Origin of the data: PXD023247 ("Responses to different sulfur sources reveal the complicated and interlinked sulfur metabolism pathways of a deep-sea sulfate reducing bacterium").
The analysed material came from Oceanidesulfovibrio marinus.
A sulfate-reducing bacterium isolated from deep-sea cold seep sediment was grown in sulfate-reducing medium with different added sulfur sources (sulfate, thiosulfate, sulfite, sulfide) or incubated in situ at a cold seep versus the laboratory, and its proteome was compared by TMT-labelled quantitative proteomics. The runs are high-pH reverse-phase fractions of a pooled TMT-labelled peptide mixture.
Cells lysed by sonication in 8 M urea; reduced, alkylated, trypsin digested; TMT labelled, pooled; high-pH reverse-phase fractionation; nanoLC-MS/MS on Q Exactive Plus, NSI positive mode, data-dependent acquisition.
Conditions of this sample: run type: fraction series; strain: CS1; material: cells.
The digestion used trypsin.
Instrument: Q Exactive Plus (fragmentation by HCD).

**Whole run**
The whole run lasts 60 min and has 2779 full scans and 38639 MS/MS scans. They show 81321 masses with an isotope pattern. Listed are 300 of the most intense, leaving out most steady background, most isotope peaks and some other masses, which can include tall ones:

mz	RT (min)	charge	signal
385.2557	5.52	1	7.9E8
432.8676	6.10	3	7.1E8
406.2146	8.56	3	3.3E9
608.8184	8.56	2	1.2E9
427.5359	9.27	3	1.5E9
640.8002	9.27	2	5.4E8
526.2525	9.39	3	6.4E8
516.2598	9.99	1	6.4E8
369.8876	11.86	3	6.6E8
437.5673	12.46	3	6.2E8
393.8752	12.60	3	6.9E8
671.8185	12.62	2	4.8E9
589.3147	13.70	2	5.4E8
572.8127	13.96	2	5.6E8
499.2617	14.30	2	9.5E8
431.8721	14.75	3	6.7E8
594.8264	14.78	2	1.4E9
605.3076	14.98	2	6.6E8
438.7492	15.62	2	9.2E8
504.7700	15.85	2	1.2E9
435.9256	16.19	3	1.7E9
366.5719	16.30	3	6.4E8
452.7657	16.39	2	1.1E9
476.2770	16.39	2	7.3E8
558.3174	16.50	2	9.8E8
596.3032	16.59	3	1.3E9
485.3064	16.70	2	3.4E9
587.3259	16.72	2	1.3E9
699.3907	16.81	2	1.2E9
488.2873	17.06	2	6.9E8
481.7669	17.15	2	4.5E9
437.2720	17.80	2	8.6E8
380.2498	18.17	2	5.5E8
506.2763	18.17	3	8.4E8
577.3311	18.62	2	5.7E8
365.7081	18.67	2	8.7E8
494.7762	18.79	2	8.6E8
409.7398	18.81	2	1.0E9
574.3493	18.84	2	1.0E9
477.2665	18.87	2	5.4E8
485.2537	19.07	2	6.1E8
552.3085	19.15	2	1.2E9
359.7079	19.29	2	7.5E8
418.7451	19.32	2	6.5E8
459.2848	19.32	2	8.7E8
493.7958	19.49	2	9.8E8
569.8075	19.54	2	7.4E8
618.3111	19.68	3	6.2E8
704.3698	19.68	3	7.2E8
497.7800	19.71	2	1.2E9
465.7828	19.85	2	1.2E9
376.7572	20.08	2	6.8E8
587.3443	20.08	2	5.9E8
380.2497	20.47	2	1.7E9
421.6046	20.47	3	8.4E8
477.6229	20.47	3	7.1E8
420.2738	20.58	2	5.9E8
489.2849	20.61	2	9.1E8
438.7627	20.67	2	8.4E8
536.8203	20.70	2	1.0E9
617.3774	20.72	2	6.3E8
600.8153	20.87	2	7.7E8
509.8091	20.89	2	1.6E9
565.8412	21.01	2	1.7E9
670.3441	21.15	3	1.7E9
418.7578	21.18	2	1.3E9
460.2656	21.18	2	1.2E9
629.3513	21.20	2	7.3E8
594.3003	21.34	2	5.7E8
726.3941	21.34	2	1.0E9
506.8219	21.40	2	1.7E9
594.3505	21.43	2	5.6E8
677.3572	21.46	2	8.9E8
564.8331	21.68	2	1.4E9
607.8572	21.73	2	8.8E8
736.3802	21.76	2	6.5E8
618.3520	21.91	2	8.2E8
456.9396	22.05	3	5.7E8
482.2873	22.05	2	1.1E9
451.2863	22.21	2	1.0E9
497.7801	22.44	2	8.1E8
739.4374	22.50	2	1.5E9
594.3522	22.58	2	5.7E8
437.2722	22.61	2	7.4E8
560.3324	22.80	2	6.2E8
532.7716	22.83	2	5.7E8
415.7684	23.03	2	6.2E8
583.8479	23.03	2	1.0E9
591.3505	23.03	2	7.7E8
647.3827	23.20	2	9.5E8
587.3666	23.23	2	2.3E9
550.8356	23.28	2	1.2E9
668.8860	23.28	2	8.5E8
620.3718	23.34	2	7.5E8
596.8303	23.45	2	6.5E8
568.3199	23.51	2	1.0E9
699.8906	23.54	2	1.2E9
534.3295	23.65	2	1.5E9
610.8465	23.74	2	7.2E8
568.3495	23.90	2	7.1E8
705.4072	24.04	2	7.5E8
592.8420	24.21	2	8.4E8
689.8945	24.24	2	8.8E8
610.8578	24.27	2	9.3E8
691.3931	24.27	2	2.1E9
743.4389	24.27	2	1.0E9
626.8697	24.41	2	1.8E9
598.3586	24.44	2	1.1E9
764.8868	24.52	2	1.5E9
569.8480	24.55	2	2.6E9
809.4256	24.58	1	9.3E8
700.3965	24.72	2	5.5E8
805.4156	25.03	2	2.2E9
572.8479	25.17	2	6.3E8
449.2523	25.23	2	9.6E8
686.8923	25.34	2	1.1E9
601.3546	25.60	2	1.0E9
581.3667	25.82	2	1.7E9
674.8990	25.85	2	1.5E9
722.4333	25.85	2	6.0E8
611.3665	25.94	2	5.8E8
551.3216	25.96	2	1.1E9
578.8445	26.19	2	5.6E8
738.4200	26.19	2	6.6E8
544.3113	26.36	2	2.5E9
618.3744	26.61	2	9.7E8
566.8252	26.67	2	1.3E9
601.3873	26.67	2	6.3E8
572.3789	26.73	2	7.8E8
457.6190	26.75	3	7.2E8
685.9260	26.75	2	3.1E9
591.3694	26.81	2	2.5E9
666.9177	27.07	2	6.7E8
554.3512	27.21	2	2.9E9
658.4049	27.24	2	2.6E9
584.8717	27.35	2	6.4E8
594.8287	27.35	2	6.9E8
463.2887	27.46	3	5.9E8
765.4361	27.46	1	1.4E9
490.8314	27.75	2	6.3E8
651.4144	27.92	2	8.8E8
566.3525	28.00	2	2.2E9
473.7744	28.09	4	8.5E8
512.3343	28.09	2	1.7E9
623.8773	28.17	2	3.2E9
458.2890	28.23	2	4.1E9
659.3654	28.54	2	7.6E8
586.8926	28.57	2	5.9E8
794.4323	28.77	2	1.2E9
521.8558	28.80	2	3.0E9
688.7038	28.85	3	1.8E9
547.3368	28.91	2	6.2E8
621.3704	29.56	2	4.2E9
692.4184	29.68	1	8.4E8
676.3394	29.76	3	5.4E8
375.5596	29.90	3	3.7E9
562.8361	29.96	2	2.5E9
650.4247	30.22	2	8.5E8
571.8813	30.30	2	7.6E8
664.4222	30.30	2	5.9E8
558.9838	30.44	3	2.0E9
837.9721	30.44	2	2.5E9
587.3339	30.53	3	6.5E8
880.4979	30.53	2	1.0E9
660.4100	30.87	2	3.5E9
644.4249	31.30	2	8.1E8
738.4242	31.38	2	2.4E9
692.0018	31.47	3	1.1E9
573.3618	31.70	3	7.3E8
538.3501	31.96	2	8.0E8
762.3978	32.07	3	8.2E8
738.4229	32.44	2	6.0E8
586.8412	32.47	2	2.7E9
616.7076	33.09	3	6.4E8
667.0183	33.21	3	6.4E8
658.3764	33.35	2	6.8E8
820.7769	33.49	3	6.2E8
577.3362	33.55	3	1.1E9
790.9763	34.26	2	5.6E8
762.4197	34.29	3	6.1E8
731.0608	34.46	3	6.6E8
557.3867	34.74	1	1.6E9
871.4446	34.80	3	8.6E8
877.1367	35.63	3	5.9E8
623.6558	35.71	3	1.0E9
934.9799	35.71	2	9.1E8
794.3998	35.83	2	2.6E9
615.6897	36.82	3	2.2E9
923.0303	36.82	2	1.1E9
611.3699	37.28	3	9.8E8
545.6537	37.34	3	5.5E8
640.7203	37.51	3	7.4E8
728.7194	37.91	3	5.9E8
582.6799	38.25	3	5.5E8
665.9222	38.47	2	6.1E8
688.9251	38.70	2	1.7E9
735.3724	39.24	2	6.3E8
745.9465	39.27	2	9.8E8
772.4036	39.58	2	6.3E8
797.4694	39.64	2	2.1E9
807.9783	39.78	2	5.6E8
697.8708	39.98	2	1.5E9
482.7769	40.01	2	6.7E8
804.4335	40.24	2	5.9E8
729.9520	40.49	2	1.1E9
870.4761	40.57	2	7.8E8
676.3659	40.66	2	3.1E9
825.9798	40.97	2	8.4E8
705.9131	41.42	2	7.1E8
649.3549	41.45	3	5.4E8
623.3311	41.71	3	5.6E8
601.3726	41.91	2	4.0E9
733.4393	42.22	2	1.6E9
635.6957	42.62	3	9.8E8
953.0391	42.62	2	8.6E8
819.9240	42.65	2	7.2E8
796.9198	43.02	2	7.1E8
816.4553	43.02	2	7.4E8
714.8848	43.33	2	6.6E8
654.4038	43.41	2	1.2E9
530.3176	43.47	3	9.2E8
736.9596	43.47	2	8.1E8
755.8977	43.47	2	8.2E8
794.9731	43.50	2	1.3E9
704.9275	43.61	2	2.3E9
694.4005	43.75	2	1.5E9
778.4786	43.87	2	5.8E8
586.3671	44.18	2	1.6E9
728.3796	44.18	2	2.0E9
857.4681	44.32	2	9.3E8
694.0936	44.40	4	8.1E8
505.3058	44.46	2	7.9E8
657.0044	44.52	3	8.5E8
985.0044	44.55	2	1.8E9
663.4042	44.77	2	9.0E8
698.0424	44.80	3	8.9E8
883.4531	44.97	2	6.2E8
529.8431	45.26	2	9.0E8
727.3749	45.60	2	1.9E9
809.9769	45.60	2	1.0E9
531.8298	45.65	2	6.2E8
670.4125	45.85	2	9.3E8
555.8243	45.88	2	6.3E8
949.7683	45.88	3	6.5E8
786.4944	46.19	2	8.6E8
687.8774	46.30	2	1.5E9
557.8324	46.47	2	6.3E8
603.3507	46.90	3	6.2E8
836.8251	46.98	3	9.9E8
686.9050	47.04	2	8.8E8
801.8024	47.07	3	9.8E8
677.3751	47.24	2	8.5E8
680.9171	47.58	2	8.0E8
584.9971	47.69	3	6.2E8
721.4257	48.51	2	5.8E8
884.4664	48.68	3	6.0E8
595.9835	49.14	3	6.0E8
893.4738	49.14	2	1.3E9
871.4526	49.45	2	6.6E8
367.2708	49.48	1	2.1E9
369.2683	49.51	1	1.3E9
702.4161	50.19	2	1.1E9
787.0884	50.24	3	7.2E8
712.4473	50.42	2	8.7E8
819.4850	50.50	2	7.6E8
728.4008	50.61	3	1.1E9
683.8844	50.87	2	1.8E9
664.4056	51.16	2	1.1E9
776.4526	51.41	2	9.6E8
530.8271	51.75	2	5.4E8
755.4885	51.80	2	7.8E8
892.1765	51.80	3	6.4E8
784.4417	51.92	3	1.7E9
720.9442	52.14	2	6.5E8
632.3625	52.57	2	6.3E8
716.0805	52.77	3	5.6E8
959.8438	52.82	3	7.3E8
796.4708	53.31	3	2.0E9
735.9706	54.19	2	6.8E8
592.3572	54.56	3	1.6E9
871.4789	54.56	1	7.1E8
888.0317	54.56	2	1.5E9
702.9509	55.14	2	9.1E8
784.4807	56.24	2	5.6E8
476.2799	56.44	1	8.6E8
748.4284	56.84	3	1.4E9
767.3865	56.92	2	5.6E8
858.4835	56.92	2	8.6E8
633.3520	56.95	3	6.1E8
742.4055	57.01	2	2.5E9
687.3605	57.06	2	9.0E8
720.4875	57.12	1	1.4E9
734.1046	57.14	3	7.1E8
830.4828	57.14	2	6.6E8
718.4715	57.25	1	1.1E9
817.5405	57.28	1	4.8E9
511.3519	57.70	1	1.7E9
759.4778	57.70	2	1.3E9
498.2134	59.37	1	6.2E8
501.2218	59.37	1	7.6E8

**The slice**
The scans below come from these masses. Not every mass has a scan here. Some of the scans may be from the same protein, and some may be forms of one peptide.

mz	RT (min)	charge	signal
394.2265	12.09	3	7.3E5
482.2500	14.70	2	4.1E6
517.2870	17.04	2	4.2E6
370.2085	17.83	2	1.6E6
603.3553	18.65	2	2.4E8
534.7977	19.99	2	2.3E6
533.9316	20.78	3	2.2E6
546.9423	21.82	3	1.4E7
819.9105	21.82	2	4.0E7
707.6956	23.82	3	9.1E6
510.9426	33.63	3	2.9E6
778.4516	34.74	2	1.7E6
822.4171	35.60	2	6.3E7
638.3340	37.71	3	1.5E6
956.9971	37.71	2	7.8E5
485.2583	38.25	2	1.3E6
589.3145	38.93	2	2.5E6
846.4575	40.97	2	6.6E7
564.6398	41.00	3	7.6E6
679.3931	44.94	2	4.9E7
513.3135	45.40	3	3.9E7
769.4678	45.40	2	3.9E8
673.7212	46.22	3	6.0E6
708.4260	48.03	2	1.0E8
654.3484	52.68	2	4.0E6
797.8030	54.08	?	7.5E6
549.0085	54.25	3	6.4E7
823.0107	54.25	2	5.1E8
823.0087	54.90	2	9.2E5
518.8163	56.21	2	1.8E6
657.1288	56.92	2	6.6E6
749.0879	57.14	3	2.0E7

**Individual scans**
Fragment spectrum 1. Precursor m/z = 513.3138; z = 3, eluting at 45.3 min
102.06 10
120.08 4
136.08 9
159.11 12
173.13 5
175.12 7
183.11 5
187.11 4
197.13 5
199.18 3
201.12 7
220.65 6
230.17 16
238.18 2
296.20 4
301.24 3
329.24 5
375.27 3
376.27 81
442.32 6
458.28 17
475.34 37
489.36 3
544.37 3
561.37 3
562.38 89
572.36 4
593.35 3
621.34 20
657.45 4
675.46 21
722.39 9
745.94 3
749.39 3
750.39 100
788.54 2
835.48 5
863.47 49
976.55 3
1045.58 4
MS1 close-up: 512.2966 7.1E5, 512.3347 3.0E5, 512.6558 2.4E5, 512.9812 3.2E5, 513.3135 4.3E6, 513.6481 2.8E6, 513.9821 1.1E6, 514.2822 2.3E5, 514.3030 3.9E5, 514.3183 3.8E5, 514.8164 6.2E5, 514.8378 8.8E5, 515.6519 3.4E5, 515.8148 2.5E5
Candidate peptides:
- [+229.1629]-VEYEILSVK[+229.1629] (prob. 99%)
Ions assigned: y1 (376.27), y2 (475.34), y2^2 (238.18), y3 (562.38), y4 (675.46), y5 (788.54), b1 (329.24), b2 (458.28), b3 (621.34), b4 (750.39), b5 (863.47), b6 (976.55), y3-H2O (544.37), y4-H2O (657.45), b7-H2O (1045.58), a1 (301.24), a3 (593.35), a4 (722.39), a5 (835.48), int SV-CO (159.11), int LS-CO (173.13), int LS-H2O (183.11), int SV (187.11), int LS (201.12), imm(E) (102.06), imm(Y) (136.08), whole tag (230.17)

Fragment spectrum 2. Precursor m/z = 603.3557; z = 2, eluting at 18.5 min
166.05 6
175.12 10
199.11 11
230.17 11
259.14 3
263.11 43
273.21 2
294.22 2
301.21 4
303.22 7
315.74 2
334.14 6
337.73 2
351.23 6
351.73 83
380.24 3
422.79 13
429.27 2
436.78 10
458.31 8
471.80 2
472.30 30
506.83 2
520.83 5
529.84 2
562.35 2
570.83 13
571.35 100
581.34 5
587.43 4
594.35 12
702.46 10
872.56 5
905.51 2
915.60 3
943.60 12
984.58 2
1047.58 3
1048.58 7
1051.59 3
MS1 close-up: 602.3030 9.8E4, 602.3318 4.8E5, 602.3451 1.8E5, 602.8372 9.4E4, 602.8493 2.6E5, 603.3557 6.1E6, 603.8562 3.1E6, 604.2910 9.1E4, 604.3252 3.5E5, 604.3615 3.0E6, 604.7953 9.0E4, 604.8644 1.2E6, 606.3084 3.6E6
Candidate peptides:
- [+229.1629]-AQVTSTLTR (prob. 90%)
Ions assigned: y1 (175.12), y8 (905.51), b1 (301.21), b2 (429.27), y2-NH3 (259.14), a1 (273.21), precursor-H2O^2 (594.35), whole tag (230.17)

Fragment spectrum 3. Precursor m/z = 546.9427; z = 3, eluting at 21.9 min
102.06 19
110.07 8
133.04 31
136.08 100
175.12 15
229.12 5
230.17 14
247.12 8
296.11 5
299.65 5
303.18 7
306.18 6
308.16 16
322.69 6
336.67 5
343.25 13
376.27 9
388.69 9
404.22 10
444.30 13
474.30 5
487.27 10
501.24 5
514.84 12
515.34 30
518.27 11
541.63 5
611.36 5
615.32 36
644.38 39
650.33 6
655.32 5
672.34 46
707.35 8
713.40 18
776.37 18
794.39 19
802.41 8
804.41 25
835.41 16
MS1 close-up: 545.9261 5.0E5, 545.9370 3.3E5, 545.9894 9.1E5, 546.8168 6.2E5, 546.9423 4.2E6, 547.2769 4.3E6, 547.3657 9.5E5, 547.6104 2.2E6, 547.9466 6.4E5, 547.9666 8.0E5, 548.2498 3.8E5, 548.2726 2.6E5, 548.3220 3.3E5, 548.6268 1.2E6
Candidate peptides:
- [+229.1629]-ITAEC[+57.0215]YGPNTGAR (prob. 99%)
Ions assigned: y1 (175.12), y3 (303.18), y4 (404.22), y5 (518.27), y6 (615.32), y6^2 (308.16), y7 (672.34), y7^2 (336.67), y8 (835.41), b1 (343.25), b2 (444.30), b3 (515.34), b4 (644.38), b5 (804.41), y5-NH3 (501.24), y6-NH3^2 (299.65), y7-NH3 (655.32), imm(E) (102.06), imm(C(cam)) (133.04), imm(Y) (136.08), whole tag (230.17)

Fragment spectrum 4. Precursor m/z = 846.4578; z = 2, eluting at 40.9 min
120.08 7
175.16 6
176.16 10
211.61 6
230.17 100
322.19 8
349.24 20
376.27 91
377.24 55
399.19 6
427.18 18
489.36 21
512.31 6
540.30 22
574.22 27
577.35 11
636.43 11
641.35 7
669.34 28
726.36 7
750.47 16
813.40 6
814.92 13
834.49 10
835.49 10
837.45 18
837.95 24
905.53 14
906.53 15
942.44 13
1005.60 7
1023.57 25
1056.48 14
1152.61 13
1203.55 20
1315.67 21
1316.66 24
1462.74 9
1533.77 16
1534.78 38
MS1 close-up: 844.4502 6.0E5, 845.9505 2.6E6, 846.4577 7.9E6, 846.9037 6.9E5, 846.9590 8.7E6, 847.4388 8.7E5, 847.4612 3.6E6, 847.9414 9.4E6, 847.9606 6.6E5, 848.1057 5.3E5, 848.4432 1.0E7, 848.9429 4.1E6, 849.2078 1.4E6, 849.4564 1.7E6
Candidate peptides:
- [+229.1629]-FYEGSENFIK[+229.1629] (prob. 99%)
Ions assigned: y1 (376.27), y2 (489.36), y3 (636.43), y4 (750.47), y7 (1023.57), y8 (1152.61), y9 (1315.67), b1 (377.24), b2 (540.30), b3 (669.34), b4 (726.36), b5 (813.40), b6 (942.44), b7 (1056.48), b8 (1203.55), a1 (349.24), a2 (512.31), a3 (641.35), precursor-H2O^2 (837.45), precursor-NH3^2 (837.95), imm(F) (120.08), whole tag (230.17)

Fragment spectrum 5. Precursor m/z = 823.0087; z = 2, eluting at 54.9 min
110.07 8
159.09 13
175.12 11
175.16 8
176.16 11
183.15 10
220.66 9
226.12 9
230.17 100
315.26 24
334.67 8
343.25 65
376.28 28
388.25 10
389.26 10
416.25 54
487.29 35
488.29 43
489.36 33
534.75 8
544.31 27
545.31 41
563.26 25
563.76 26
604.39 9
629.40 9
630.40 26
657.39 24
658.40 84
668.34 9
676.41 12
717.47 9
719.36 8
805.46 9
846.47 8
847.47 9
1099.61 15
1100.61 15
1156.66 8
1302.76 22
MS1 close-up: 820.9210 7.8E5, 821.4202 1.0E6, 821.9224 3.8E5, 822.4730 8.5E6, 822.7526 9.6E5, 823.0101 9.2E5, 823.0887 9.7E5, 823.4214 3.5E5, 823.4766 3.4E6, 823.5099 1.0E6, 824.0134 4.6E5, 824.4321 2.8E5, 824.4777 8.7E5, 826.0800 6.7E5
Candidate peptides:
- [+229.1629]-LPQFNVIDLK[+229.1629] (prob. 99%)
Ions assigned: y1 (376.28), y2 (489.36), y3 (604.39), y4 (717.47), y9 (1302.76), b1 (343.25), b8 (1156.66), a1 (315.26), whole tag (230.17)

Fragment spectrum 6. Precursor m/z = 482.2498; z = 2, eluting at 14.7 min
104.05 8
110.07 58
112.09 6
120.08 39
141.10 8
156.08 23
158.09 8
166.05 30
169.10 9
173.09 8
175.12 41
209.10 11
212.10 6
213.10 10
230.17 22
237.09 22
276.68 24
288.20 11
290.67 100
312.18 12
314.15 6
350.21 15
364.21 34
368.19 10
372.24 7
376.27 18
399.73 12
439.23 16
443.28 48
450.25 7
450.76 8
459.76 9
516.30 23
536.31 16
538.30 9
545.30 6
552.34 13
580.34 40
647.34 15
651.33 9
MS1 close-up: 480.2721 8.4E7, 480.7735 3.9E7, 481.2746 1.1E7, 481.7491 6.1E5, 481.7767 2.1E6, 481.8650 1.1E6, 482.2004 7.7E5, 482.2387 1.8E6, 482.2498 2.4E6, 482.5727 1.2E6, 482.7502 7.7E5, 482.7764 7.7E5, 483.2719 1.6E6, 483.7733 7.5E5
Candidate peptides:
- [+229.1629]-AAAHFAM[+15.9949] (prob. 95%)
Ions assigned: y1 (166.05), y2 (237.09), b2 (372.24), b3 (443.28), b4 (580.34), b4^2 (290.67), b5^2 (364.21), b6^2 (399.73), y2-CH4SO (173.09), a4 (552.34), precursor-CH4SO^2 (450.25), int AH (209.10), imm(M) (104.05), imm(H) (110.07), imm(F) (120.08), whole tag (230.17), precursor-CH4SO^2 isotope (450.76)

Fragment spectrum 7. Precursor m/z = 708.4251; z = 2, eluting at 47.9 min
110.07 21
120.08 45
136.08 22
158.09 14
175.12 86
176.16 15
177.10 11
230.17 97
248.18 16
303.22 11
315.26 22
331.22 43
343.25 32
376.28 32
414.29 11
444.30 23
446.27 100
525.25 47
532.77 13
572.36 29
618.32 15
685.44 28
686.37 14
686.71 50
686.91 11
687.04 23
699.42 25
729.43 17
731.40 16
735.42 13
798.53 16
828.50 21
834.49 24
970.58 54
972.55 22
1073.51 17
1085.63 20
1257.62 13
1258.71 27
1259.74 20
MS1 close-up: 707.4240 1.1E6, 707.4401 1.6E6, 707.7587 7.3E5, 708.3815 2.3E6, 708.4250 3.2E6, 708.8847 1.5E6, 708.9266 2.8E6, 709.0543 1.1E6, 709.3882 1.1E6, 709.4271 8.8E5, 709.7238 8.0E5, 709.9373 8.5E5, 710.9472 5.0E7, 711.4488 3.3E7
Candidate peptides:
- [+229.1629]-TIQLLGDLTGR (prob. 99%)
Ions assigned: y1 (175.12), y4 (446.27), y6 (618.32), y7 (731.40), y9 (972.55), y10 (1085.63), b1 (331.22), b2 (444.30), b3 (572.36), b4 (685.44), b5 (798.53), b7 (970.58), y1-NH3 (158.09), a1 (303.22), precursor-H2O^2 (699.42), whole tag (230.17)

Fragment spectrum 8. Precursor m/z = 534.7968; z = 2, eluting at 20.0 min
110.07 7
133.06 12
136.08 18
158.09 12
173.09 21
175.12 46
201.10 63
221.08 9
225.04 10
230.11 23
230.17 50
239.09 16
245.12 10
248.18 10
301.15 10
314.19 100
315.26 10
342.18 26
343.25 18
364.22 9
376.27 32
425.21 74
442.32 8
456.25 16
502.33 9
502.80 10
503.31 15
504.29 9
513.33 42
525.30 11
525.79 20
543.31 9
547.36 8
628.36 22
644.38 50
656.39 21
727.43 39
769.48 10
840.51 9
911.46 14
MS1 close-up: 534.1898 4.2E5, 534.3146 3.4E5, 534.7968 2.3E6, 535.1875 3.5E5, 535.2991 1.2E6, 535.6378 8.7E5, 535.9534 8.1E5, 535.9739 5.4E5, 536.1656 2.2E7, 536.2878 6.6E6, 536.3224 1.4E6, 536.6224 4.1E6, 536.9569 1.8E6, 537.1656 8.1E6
Candidate peptides:
- [+229.1629]-IVSN[+0.9840]YSR (prob. 95%)
Ions assigned: y1 (175.12), y3 (425.21), b1 (343.25), b2 (442.32), b4 (644.38), y1-NH3 (158.09), y2-NH3 (245.12), a1 (315.26), precursor-H2O^2 (525.79), imm(Y) (136.08), whole tag (230.17)

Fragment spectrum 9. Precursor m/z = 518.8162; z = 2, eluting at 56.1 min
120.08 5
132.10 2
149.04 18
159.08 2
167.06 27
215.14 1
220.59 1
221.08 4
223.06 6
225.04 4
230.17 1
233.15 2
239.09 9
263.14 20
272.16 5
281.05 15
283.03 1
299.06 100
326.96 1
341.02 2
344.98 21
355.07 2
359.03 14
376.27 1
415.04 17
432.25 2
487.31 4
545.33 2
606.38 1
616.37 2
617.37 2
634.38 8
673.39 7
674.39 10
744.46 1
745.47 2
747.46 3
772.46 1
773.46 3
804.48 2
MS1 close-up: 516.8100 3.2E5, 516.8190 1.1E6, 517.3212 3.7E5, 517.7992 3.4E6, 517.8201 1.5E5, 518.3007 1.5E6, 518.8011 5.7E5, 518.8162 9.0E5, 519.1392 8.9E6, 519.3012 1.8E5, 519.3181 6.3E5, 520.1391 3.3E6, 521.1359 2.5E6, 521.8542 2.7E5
Candidate peptides:
- [+229.1629]-GSLFLGTL (prob. 80%)
Ions assigned: y1 (132.10), y2 (233.15), b3 (487.31), b4 (634.38), b5 (747.46), b6 (804.48), y2-H2O (215.14), y3-H2O (272.16), b4-H2O (616.37), a4 (606.38), imm(F) (120.08), whole tag (230.17)

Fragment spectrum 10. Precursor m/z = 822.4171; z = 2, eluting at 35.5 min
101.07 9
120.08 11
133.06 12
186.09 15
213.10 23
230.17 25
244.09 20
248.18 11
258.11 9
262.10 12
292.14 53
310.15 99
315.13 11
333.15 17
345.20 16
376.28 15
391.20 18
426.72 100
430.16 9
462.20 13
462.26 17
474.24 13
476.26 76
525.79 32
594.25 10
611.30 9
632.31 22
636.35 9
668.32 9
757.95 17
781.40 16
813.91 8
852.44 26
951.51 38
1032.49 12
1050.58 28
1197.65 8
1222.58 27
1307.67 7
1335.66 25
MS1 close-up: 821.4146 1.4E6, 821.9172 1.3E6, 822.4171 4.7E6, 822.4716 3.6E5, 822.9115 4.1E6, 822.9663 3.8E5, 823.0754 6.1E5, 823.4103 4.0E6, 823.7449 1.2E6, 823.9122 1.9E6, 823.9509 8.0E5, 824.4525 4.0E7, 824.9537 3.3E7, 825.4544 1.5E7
Candidate peptides: no reliable match

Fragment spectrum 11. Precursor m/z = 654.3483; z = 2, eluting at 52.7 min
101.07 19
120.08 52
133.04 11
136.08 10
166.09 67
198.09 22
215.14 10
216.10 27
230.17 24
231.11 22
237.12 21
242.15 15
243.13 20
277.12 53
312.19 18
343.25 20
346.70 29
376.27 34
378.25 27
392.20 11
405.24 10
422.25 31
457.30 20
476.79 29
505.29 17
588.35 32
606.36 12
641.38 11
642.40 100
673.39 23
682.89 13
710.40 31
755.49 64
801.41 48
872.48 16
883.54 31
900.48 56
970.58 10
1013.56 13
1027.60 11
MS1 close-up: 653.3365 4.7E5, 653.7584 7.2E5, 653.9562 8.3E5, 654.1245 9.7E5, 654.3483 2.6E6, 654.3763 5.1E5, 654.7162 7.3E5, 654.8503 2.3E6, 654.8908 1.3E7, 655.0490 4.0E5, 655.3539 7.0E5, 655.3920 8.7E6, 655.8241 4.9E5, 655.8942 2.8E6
Candidate peptides:
- [+229.1629]-INPSC[+57.0215]VIEF (prob. 99%)
Ions assigned: y1 (166.09), b1 (343.25), b2 (457.30), b4 (641.38), b5 (801.41), b6 (900.48), b7 (1013.56), y2-H2O (277.12), a6 (872.48), imm(F) (120.08), imm(C(cam)) (133.04), whole tag (230.17)

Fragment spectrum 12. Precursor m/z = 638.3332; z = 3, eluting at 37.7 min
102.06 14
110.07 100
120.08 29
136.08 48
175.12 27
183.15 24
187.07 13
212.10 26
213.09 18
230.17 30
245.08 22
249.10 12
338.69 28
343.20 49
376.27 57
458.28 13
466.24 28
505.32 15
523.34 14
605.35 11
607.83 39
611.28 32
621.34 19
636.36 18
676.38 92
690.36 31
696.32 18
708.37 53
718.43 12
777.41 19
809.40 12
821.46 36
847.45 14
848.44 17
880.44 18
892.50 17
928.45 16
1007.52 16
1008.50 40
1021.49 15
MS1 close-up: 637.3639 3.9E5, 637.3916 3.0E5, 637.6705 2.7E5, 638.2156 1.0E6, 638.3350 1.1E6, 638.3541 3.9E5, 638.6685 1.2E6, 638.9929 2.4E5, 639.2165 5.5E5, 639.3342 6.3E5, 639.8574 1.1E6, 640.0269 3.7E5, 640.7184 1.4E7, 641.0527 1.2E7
Candidate peptides:
- [+229.1629]-VEYSLADETPIYQR (prob. 99%)
Ions assigned: y1 (175.12), y3 (466.24), y5 (676.38), y5^2 (338.69), y8 (1021.49), b2 (458.28), b3 (621.34), b4 (708.37), b5 (821.46), b6 (892.50), b7 (1007.52), b4-H2O (690.36), imm(E) (102.06), imm(Y) (136.08), whole tag (230.17)

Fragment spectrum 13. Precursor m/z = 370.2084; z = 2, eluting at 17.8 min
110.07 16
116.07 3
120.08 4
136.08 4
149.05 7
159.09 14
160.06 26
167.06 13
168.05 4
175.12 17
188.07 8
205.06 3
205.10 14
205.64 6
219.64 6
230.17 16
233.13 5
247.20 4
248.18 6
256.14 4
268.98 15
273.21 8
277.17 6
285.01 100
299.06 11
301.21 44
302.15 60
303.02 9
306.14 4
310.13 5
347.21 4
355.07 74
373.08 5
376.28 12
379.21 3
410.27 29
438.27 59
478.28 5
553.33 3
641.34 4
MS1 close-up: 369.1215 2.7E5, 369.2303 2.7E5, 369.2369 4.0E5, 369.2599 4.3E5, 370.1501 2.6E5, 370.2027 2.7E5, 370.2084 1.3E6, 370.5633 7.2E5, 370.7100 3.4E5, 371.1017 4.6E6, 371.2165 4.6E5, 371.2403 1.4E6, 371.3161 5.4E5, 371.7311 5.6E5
Candidate peptides: unidentified

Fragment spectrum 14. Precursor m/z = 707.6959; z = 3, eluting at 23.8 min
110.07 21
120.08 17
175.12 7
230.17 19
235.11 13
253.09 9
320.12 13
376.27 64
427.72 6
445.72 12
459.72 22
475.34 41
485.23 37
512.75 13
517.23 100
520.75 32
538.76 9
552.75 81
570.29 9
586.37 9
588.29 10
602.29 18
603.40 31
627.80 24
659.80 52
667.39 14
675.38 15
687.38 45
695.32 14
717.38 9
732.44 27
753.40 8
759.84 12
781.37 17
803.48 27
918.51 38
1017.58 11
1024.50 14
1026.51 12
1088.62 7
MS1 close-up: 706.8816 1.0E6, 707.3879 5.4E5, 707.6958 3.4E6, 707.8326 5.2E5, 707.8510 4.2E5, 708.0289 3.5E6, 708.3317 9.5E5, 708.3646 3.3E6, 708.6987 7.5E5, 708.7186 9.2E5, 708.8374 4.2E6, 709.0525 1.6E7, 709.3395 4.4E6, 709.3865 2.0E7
Candidate peptides:
- [+229.1629]-QM[+15.9949]FEHDAVDAEQVK[+229.1629] (prob. 98%)
Ions assigned: y1 (376.27), y2 (475.34), y3 (603.40), y4 (732.44), y5 (803.48), y6 (918.51), y7 (1017.58), y8 (1088.62), b4 (781.37), b5^2 (459.72), b6^2 (517.23), b7^2 (552.75), b8^2 (602.29), b9^2 (659.80), b10^2 (695.32), b11^2 (759.84), y3-NH3 (586.37), b4-CH4SO (717.38), int HD (253.09), imm(H) (110.07), imm(F) (120.08), whole tag (230.17)

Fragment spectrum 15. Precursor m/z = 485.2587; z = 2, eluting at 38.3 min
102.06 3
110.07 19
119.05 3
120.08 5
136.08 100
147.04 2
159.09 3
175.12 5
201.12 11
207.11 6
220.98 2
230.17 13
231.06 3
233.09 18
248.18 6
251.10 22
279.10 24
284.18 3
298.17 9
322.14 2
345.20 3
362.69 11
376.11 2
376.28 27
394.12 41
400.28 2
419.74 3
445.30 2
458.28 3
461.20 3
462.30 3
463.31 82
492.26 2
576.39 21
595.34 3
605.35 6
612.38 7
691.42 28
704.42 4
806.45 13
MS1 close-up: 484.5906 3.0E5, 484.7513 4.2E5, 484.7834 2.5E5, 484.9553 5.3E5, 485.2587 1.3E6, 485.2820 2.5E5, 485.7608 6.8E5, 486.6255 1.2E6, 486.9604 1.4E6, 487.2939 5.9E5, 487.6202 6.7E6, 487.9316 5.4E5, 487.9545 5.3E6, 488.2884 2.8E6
Candidate peptides: no confident match

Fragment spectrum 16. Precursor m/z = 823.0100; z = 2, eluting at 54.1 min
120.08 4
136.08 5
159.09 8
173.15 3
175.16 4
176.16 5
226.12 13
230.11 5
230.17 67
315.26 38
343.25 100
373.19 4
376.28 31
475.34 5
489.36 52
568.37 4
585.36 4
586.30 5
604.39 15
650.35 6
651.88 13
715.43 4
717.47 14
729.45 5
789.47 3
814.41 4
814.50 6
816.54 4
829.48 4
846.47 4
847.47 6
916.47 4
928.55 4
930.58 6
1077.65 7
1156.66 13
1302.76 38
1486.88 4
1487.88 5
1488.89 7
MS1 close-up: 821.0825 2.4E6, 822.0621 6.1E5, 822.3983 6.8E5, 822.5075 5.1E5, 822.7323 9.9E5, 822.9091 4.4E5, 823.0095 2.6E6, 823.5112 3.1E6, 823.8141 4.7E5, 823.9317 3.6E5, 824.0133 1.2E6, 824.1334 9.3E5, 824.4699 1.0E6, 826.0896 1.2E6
Same precursor as scan 5. Recurring here: scan 5's b1, b8, y1, y2, y3, y4 and y9.
Candidate peptides:
- [+229.1629]-LPQFNVIDLK[+229.1629] (prob. 99%)
Ions assigned: y1 (376.28), y2 (489.36), y3 (604.39), y4 (717.47), y5 (816.54), y6 (930.58), y7 (1077.65), y9 (1302.76), y9^2 (651.88), b1 (343.25), b3 (568.37), b4 (715.43), b5 (829.48), b6 (928.55), b8 (1156.66), a1 (315.26), precursor-NH3^2 (814.50), int PQ (226.12), int PQF (373.19), int PQFNV (586.30), imm(F) (120.08), whole tag (230.17)

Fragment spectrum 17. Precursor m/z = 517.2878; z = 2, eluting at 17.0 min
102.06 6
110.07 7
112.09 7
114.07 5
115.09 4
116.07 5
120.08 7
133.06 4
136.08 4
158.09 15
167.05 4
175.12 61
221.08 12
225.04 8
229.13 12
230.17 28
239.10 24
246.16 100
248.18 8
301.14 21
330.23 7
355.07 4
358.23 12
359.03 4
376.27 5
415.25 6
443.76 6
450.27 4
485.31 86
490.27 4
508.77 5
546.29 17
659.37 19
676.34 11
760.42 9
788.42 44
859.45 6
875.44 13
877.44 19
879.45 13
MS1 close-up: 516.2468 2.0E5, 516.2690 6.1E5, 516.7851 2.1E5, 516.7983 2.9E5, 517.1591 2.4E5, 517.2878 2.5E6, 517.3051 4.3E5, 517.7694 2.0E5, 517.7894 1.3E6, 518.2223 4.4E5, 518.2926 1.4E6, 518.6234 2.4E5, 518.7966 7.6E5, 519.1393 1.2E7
Candidate peptides:
- [+229.1629]-QGMLEAR (prob. 98%)
Ions assigned: y1 (175.12), y2 (246.16), y6 (676.34), b1 (358.23), b2 (415.25), b3 (546.29), b4 (659.37), b5 (788.42), b6 (859.45), y1-NH3 (158.09), y2-NH3 (229.13), a1 (330.23), a5 (760.42), precursor-NH3^2 (508.77), imm(E) (102.06), imm(R-NH3) (112.09), whole tag (230.17)

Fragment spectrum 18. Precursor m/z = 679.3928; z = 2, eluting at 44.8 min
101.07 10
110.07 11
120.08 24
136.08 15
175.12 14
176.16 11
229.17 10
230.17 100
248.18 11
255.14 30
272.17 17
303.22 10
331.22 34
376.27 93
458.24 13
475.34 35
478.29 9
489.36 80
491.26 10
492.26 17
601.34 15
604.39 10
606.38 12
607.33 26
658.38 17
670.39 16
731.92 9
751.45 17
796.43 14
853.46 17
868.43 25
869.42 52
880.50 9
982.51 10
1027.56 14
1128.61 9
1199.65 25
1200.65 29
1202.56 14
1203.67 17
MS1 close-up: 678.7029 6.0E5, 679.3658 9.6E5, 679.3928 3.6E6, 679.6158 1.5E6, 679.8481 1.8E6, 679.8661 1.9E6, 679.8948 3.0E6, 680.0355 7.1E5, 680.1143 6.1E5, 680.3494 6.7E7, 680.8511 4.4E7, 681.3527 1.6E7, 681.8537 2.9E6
Candidate peptides:
- [+229.1629]-TFEFDIK[+229.1629] (prob. 99%)
Ions assigned: y1 (376.27), y2 (489.36), y3 (604.39), y4 (751.45), y5 (880.50), y6 (1027.56), b1 (331.22), b2 (478.29), b3 (607.33), b5 (869.42), b6 (982.51), a1 (303.22), precursor-H2O^2 (670.39), imm(F) (120.08), whole tag (230.17)

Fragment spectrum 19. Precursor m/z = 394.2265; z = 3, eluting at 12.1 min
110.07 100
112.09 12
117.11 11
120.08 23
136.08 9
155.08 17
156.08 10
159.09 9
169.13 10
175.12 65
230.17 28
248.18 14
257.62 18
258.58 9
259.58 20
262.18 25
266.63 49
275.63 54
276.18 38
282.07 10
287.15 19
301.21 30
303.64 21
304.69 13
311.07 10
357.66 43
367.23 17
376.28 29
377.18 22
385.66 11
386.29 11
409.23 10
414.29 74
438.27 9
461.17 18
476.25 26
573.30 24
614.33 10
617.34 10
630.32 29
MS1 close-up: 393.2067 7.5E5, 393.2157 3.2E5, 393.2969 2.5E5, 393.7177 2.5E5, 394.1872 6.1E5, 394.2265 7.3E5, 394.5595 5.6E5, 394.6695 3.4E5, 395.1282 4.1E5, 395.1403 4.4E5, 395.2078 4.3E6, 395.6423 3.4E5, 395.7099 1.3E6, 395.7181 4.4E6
Candidate peptides:
- [+229.1629]-ALHGPVSDR (prob. 99%)
Ions assigned: y1 (175.12), y3 (377.18), y4 (476.25), y5 (573.30), y5^2 (287.15), y6 (630.32), b1 (301.21), b2 (414.29), b3^2 (276.18), b4^2 (304.69), a2 (386.29), int GP (155.08), imm(H) (110.07), imm(R-NH3) (112.09), whole tag (230.17)

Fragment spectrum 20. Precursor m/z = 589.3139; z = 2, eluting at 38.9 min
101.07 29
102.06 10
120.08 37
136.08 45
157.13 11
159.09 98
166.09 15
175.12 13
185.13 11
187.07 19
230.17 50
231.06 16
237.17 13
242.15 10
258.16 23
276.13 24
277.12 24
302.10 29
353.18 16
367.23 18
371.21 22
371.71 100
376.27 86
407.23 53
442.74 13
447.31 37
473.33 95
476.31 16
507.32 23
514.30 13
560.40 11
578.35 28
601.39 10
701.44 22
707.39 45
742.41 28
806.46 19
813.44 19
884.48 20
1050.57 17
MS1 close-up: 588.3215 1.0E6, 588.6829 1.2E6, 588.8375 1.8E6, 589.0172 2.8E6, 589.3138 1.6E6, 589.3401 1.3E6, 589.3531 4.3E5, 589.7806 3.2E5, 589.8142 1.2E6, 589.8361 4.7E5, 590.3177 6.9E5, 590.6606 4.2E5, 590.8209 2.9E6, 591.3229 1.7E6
Candidate peptides:
- [+229.1629]-HFLDAAQF (prob. 99%)
Ions assigned: y1 (166.09), b1 (367.23), b2 (514.30), b4 (742.41), b4^2 (371.71), b5 (813.44), b5^2 (407.23), b6 (884.48), b6^2 (442.74), y2-H2O (276.13), y2-NH3 (277.12), imm(Q) (101.07), imm(F) (120.08), whole tag (230.17)

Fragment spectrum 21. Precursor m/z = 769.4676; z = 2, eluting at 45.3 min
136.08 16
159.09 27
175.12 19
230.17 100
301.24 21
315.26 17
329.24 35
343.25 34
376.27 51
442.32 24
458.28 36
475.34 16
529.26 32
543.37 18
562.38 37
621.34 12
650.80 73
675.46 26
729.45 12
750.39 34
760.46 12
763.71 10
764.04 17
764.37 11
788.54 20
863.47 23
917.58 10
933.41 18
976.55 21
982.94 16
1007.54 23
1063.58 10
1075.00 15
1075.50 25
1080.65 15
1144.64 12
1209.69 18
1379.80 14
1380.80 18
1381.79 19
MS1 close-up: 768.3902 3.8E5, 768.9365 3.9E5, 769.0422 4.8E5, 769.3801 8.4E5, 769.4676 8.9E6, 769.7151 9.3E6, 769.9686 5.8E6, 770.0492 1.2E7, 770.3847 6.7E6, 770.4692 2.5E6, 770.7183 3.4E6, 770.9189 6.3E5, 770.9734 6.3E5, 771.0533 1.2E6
Same neutral mass as scan 1, at another charge and at about the same time. Shared peaks include scan 1's b4, b5, b6, y1, y2, y3, y4 and y5.
Candidate peptides:
- [+229.1629]-VEYEILSVK[+229.1629] (prob. 99%)
Ions assigned: y1 (376.27), y2 (475.34), y3 (562.38), y4 (675.46), y5 (788.54), y6 (917.58), y7 (1080.65), y8 (1209.69), b1 (329.24), b2 (458.28), b3 (621.34), b4 (750.39), b5 (863.47), b6 (976.55), b7 (1063.58), b8-H2O (1144.64), a1 (301.24), precursor-H2O^2 (760.46), imm(Y) (136.08), whole tag (230.17)

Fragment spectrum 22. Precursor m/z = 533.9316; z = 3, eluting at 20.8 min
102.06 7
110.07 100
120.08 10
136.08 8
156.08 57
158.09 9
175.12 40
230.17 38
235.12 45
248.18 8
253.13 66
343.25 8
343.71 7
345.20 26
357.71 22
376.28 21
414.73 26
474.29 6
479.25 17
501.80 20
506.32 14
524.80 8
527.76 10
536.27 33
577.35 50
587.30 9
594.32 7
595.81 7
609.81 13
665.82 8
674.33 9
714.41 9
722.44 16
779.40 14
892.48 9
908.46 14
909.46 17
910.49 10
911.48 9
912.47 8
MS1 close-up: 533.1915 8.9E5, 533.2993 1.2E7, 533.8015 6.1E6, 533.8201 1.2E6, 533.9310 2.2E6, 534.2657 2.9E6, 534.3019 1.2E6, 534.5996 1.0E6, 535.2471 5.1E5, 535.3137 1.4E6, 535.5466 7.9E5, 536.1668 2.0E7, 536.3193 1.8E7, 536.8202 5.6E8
Candidate peptides:
- [+229.1629]-IYAHNENFEPH (prob. 99%)
Ions assigned: y1 (156.08), y2 (253.13), b1 (343.25), b2 (506.32), b3 (577.35), b4 (714.41), b4^2 (357.71), b5^2 (414.73), b6^2 (479.25), b7^2 (536.27), b8^2 (609.81), b9^2 (674.33), y2-H2O (235.12), b7-NH3^2 (527.76), b9-NH3^2 (665.82), imm(E) (102.06), imm(H) (110.07), imm(F) (120.08), imm(Y) (136.08), whole tag (230.17)

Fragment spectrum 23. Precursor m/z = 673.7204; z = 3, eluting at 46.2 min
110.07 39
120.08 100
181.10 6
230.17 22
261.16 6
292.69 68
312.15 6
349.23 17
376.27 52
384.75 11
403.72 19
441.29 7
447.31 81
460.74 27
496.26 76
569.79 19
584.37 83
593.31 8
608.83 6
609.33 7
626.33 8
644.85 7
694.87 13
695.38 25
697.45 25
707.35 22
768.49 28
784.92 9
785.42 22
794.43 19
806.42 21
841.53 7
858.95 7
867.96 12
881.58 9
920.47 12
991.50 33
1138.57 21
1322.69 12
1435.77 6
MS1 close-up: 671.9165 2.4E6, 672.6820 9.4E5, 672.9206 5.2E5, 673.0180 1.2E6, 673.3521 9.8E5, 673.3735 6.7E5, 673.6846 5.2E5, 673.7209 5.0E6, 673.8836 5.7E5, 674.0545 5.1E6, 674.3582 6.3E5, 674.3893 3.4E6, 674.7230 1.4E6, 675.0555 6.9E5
Candidate peptides:
- [+229.1629]-SFENVNAFLAIHAK[+229.1629] (prob. 99%)
Ions assigned: y1 (376.27), y2 (447.31), y3 (584.37), y3^2 (292.69), y4 (697.45), y4^2 (349.23), y5 (768.49), y5^2 (384.75), y6 (881.58), y6^2 (441.29), b3 (593.31), b4 (707.35), b5 (806.42), b6 (920.47), b7 (991.50), b8 (1138.57), b10 (1322.69), b11 (1435.77), int FL (261.16), imm(H) (110.07), imm(F) (120.08), whole tag (230.17)

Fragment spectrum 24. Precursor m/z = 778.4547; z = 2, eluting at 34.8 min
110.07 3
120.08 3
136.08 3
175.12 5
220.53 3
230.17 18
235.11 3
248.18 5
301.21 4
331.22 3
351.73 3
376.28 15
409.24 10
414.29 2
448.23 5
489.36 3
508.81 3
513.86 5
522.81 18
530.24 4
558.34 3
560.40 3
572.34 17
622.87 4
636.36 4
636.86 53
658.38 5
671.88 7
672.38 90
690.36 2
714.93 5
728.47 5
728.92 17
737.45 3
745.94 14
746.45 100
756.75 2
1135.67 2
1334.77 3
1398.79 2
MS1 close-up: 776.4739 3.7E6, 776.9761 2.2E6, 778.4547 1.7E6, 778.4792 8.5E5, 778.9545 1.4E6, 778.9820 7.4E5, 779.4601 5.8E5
Candidate peptides:
- [+229.1629]-TM[+15.9949]ATFAQALK[+229.1629] (prob. 90%)
Ions assigned: y1 (376.28), y2 (489.36), y3 (560.40), b1 (331.22), precursor-CH4SO^2 (746.45), imm(F) (120.08), whole tag (230.17)

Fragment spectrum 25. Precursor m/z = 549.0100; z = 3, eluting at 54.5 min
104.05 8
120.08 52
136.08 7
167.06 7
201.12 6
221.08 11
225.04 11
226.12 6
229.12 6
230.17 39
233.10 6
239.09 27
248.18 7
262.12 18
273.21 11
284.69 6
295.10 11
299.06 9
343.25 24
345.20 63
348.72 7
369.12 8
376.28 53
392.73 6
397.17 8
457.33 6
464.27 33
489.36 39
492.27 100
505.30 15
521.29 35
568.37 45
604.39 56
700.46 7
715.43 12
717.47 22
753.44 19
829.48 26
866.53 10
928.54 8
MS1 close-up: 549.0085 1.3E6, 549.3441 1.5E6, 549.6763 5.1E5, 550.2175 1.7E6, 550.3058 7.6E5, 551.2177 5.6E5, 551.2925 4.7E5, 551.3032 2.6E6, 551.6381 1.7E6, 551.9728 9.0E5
Same neutral mass as scan 16, in a different charge state and at about the same time. Shared peaks include scan 16's b3, b4, b5, b6, y1, y2, y3 and y4.
Candidate peptides:
- [+229.1629]-LPQFNVIDLK[+229.1629] (prob. 99%)
Ions assigned: y1 (376.28), y2 (489.36), y3 (604.39), y4 (717.47), b1 (343.25), b3 (568.37), b4 (715.43), b5 (829.48), b6 (928.54), int ID-CO (201.12), int PQ (226.12), int ID (229.12), int FN (262.12), imm(F) (120.08), whole tag (230.17)

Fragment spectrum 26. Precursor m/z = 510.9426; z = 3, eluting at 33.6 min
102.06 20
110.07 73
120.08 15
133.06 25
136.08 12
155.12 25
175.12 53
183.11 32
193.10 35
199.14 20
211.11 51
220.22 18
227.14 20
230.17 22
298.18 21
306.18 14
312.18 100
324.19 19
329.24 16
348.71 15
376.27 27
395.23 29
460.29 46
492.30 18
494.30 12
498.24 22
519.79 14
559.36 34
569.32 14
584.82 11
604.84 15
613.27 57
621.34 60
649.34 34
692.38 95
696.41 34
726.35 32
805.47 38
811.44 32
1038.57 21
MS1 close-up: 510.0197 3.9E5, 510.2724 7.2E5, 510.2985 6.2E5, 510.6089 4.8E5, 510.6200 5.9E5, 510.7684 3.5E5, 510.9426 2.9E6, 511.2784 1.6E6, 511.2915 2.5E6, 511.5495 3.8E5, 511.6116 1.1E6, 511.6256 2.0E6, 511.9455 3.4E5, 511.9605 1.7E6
Candidate peptides:
- [+229.1629]-VYEAIIDADHR (prob. 99%)
Ions assigned: y1 (175.12), y2 (312.18), y4 (498.24), y5 (613.27), y6 (726.35), b1 (329.24), b2 (492.30), b3 (621.34), b4 (692.38), b5 (805.47), imm(E) (102.06), imm(H) (110.07), imm(Y) (136.08), whole tag (230.17)

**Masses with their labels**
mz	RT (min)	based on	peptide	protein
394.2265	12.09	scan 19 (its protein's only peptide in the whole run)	[+229.1629]-ALHGPVSDR	Flavodoxin family protein (A0ABX6NME1) (rests on one peptide)
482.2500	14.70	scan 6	[+229.1629]-AAAHFAM[+15.9949]	DUF3536 domain-containing protein (A0A6P1ZH06)
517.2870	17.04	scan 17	[+229.1629]-QGMLEAR	greA
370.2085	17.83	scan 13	unknown	-
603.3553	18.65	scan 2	[+229.1629]-AQVTSTLTR	DUF3536 domain-containing protein (A0A6P1ZH06)
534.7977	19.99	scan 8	[+229.1629]-IVSN[+0.9840]YSR	DUF3536 domain-containing protein (A0A6P1ZH06)
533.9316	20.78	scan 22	[+229.1629]-IYAHNENFEPH	Restriction endonuclease subunit R (A0ABX6NGR6)
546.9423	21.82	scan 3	[+229.1629]-ITAEC[+57.0215]YGPNTGAR	DUF3536 domain-containing protein (A0A6P1ZH06)
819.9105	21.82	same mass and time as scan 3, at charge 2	[+229.1629]-ITAEC[+57.0215]YGPNTGAR	DUF3536 domain-containing protein (A0A6P1ZH06)
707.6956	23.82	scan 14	[+229.1629]-QM[+15.9949]FEHDAVDAEQVK[+229.1629]	DUF3536 domain-containing protein (A0A6P1ZH06)
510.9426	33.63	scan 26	[+229.1629]-VYEAIIDADHR	DUF3536 domain-containing protein (A0A6P1ZH06)
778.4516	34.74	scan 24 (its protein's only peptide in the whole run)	[+229.1629]-TM[+15.9949]ATFAQALK[+229.1629]	Tetratricopeptide repeat protein (A0ABX6NHW4) (rests on one peptide)
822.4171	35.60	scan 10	unknown	-
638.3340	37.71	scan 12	[+229.1629]-VEYSLADETPIYQR	Restriction endonuclease subunit R (A0ABX6NGR6)
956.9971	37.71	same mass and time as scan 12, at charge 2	[+229.1629]-VEYSLADETPIYQR	Restriction endonuclease subunit R (A0ABX6NGR6)
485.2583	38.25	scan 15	unknown	-
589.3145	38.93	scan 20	[+229.1629]-HFLDAAQF	DUF3536 domain-containing protein (A0A6P1ZH06)
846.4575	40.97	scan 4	[+229.1629]-FYEGSENFIK[+229.1629]	DUF3536 domain-containing protein (A0A6P1ZH06)
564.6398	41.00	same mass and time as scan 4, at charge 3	[+229.1629]-FYEGSENFIK[+229.1629]	DUF3536 domain-containing protein (A0A6P1ZH06)
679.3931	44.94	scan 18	[+229.1629]-TFEFDIK[+229.1629]	Restriction endonuclease subunit R (A0ABX6NGR6)
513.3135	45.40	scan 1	[+229.1629]-VEYEILSVK[+229.1629]	greA
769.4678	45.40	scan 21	[+229.1629]-VEYEILSVK[+229.1629]	greA
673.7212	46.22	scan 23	[+229.1629]-SFENVNAFLAIHAK[+229.1629]	DUF3536 domain-containing protein (A0A6P1ZH06)
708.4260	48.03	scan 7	[+229.1629]-TIQLLGDLTGR	DUF3536 domain-containing protein (A0A6P1ZH06)
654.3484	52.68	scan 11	[+229.1629]-INPSC[+57.0215]VIEF	Restriction endonuclease subunit R (A0ABX6NGR6)
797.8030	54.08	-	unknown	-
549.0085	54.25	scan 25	[+229.1629]-LPQFNVIDLK[+229.1629]	greA
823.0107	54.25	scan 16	[+229.1629]-LPQFNVIDLK[+229.1629]	greA
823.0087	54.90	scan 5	[+229.1629]-LPQFNVIDLK[+229.1629]	greA
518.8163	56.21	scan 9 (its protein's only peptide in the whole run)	[+229.1629]-GSLFLGTL (uncertain)	Polymer-forming cytoskeletal protein (A0A6P1ZJG3), if the peptide is right (rests on one peptide)
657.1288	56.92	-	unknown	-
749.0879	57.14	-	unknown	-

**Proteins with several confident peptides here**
- Scans 1, 5, 16, 17, 21 and 25: 3 peptides of Transcription elongation factor GreA (greA, A0A6P1ZF52). These scans cover residues 54-60, 68-77 and 146-154 of its 161 residues.
- Scans 2, 3, 4, 6, 7, 8, 14, 20, 23 and 26: 10 peptides of DUF3536 domain-containing protein (DQK91_14060, A0A6P1ZH06). These scans cover residues 40-52, 63-69, 89-99, 409-422, 472-482, 521-527, 565-573, 596-605, 688-695 and 703-716 of its 825 residues.
- Scans 11, 12, 18 and 22: 4 peptides of Restriction endonuclease subunit R (E8L03_10900, A0ABX6NGR6). These scans cover residues 169-179, 233-241, 606-612 and 616-629 of its 878 residues.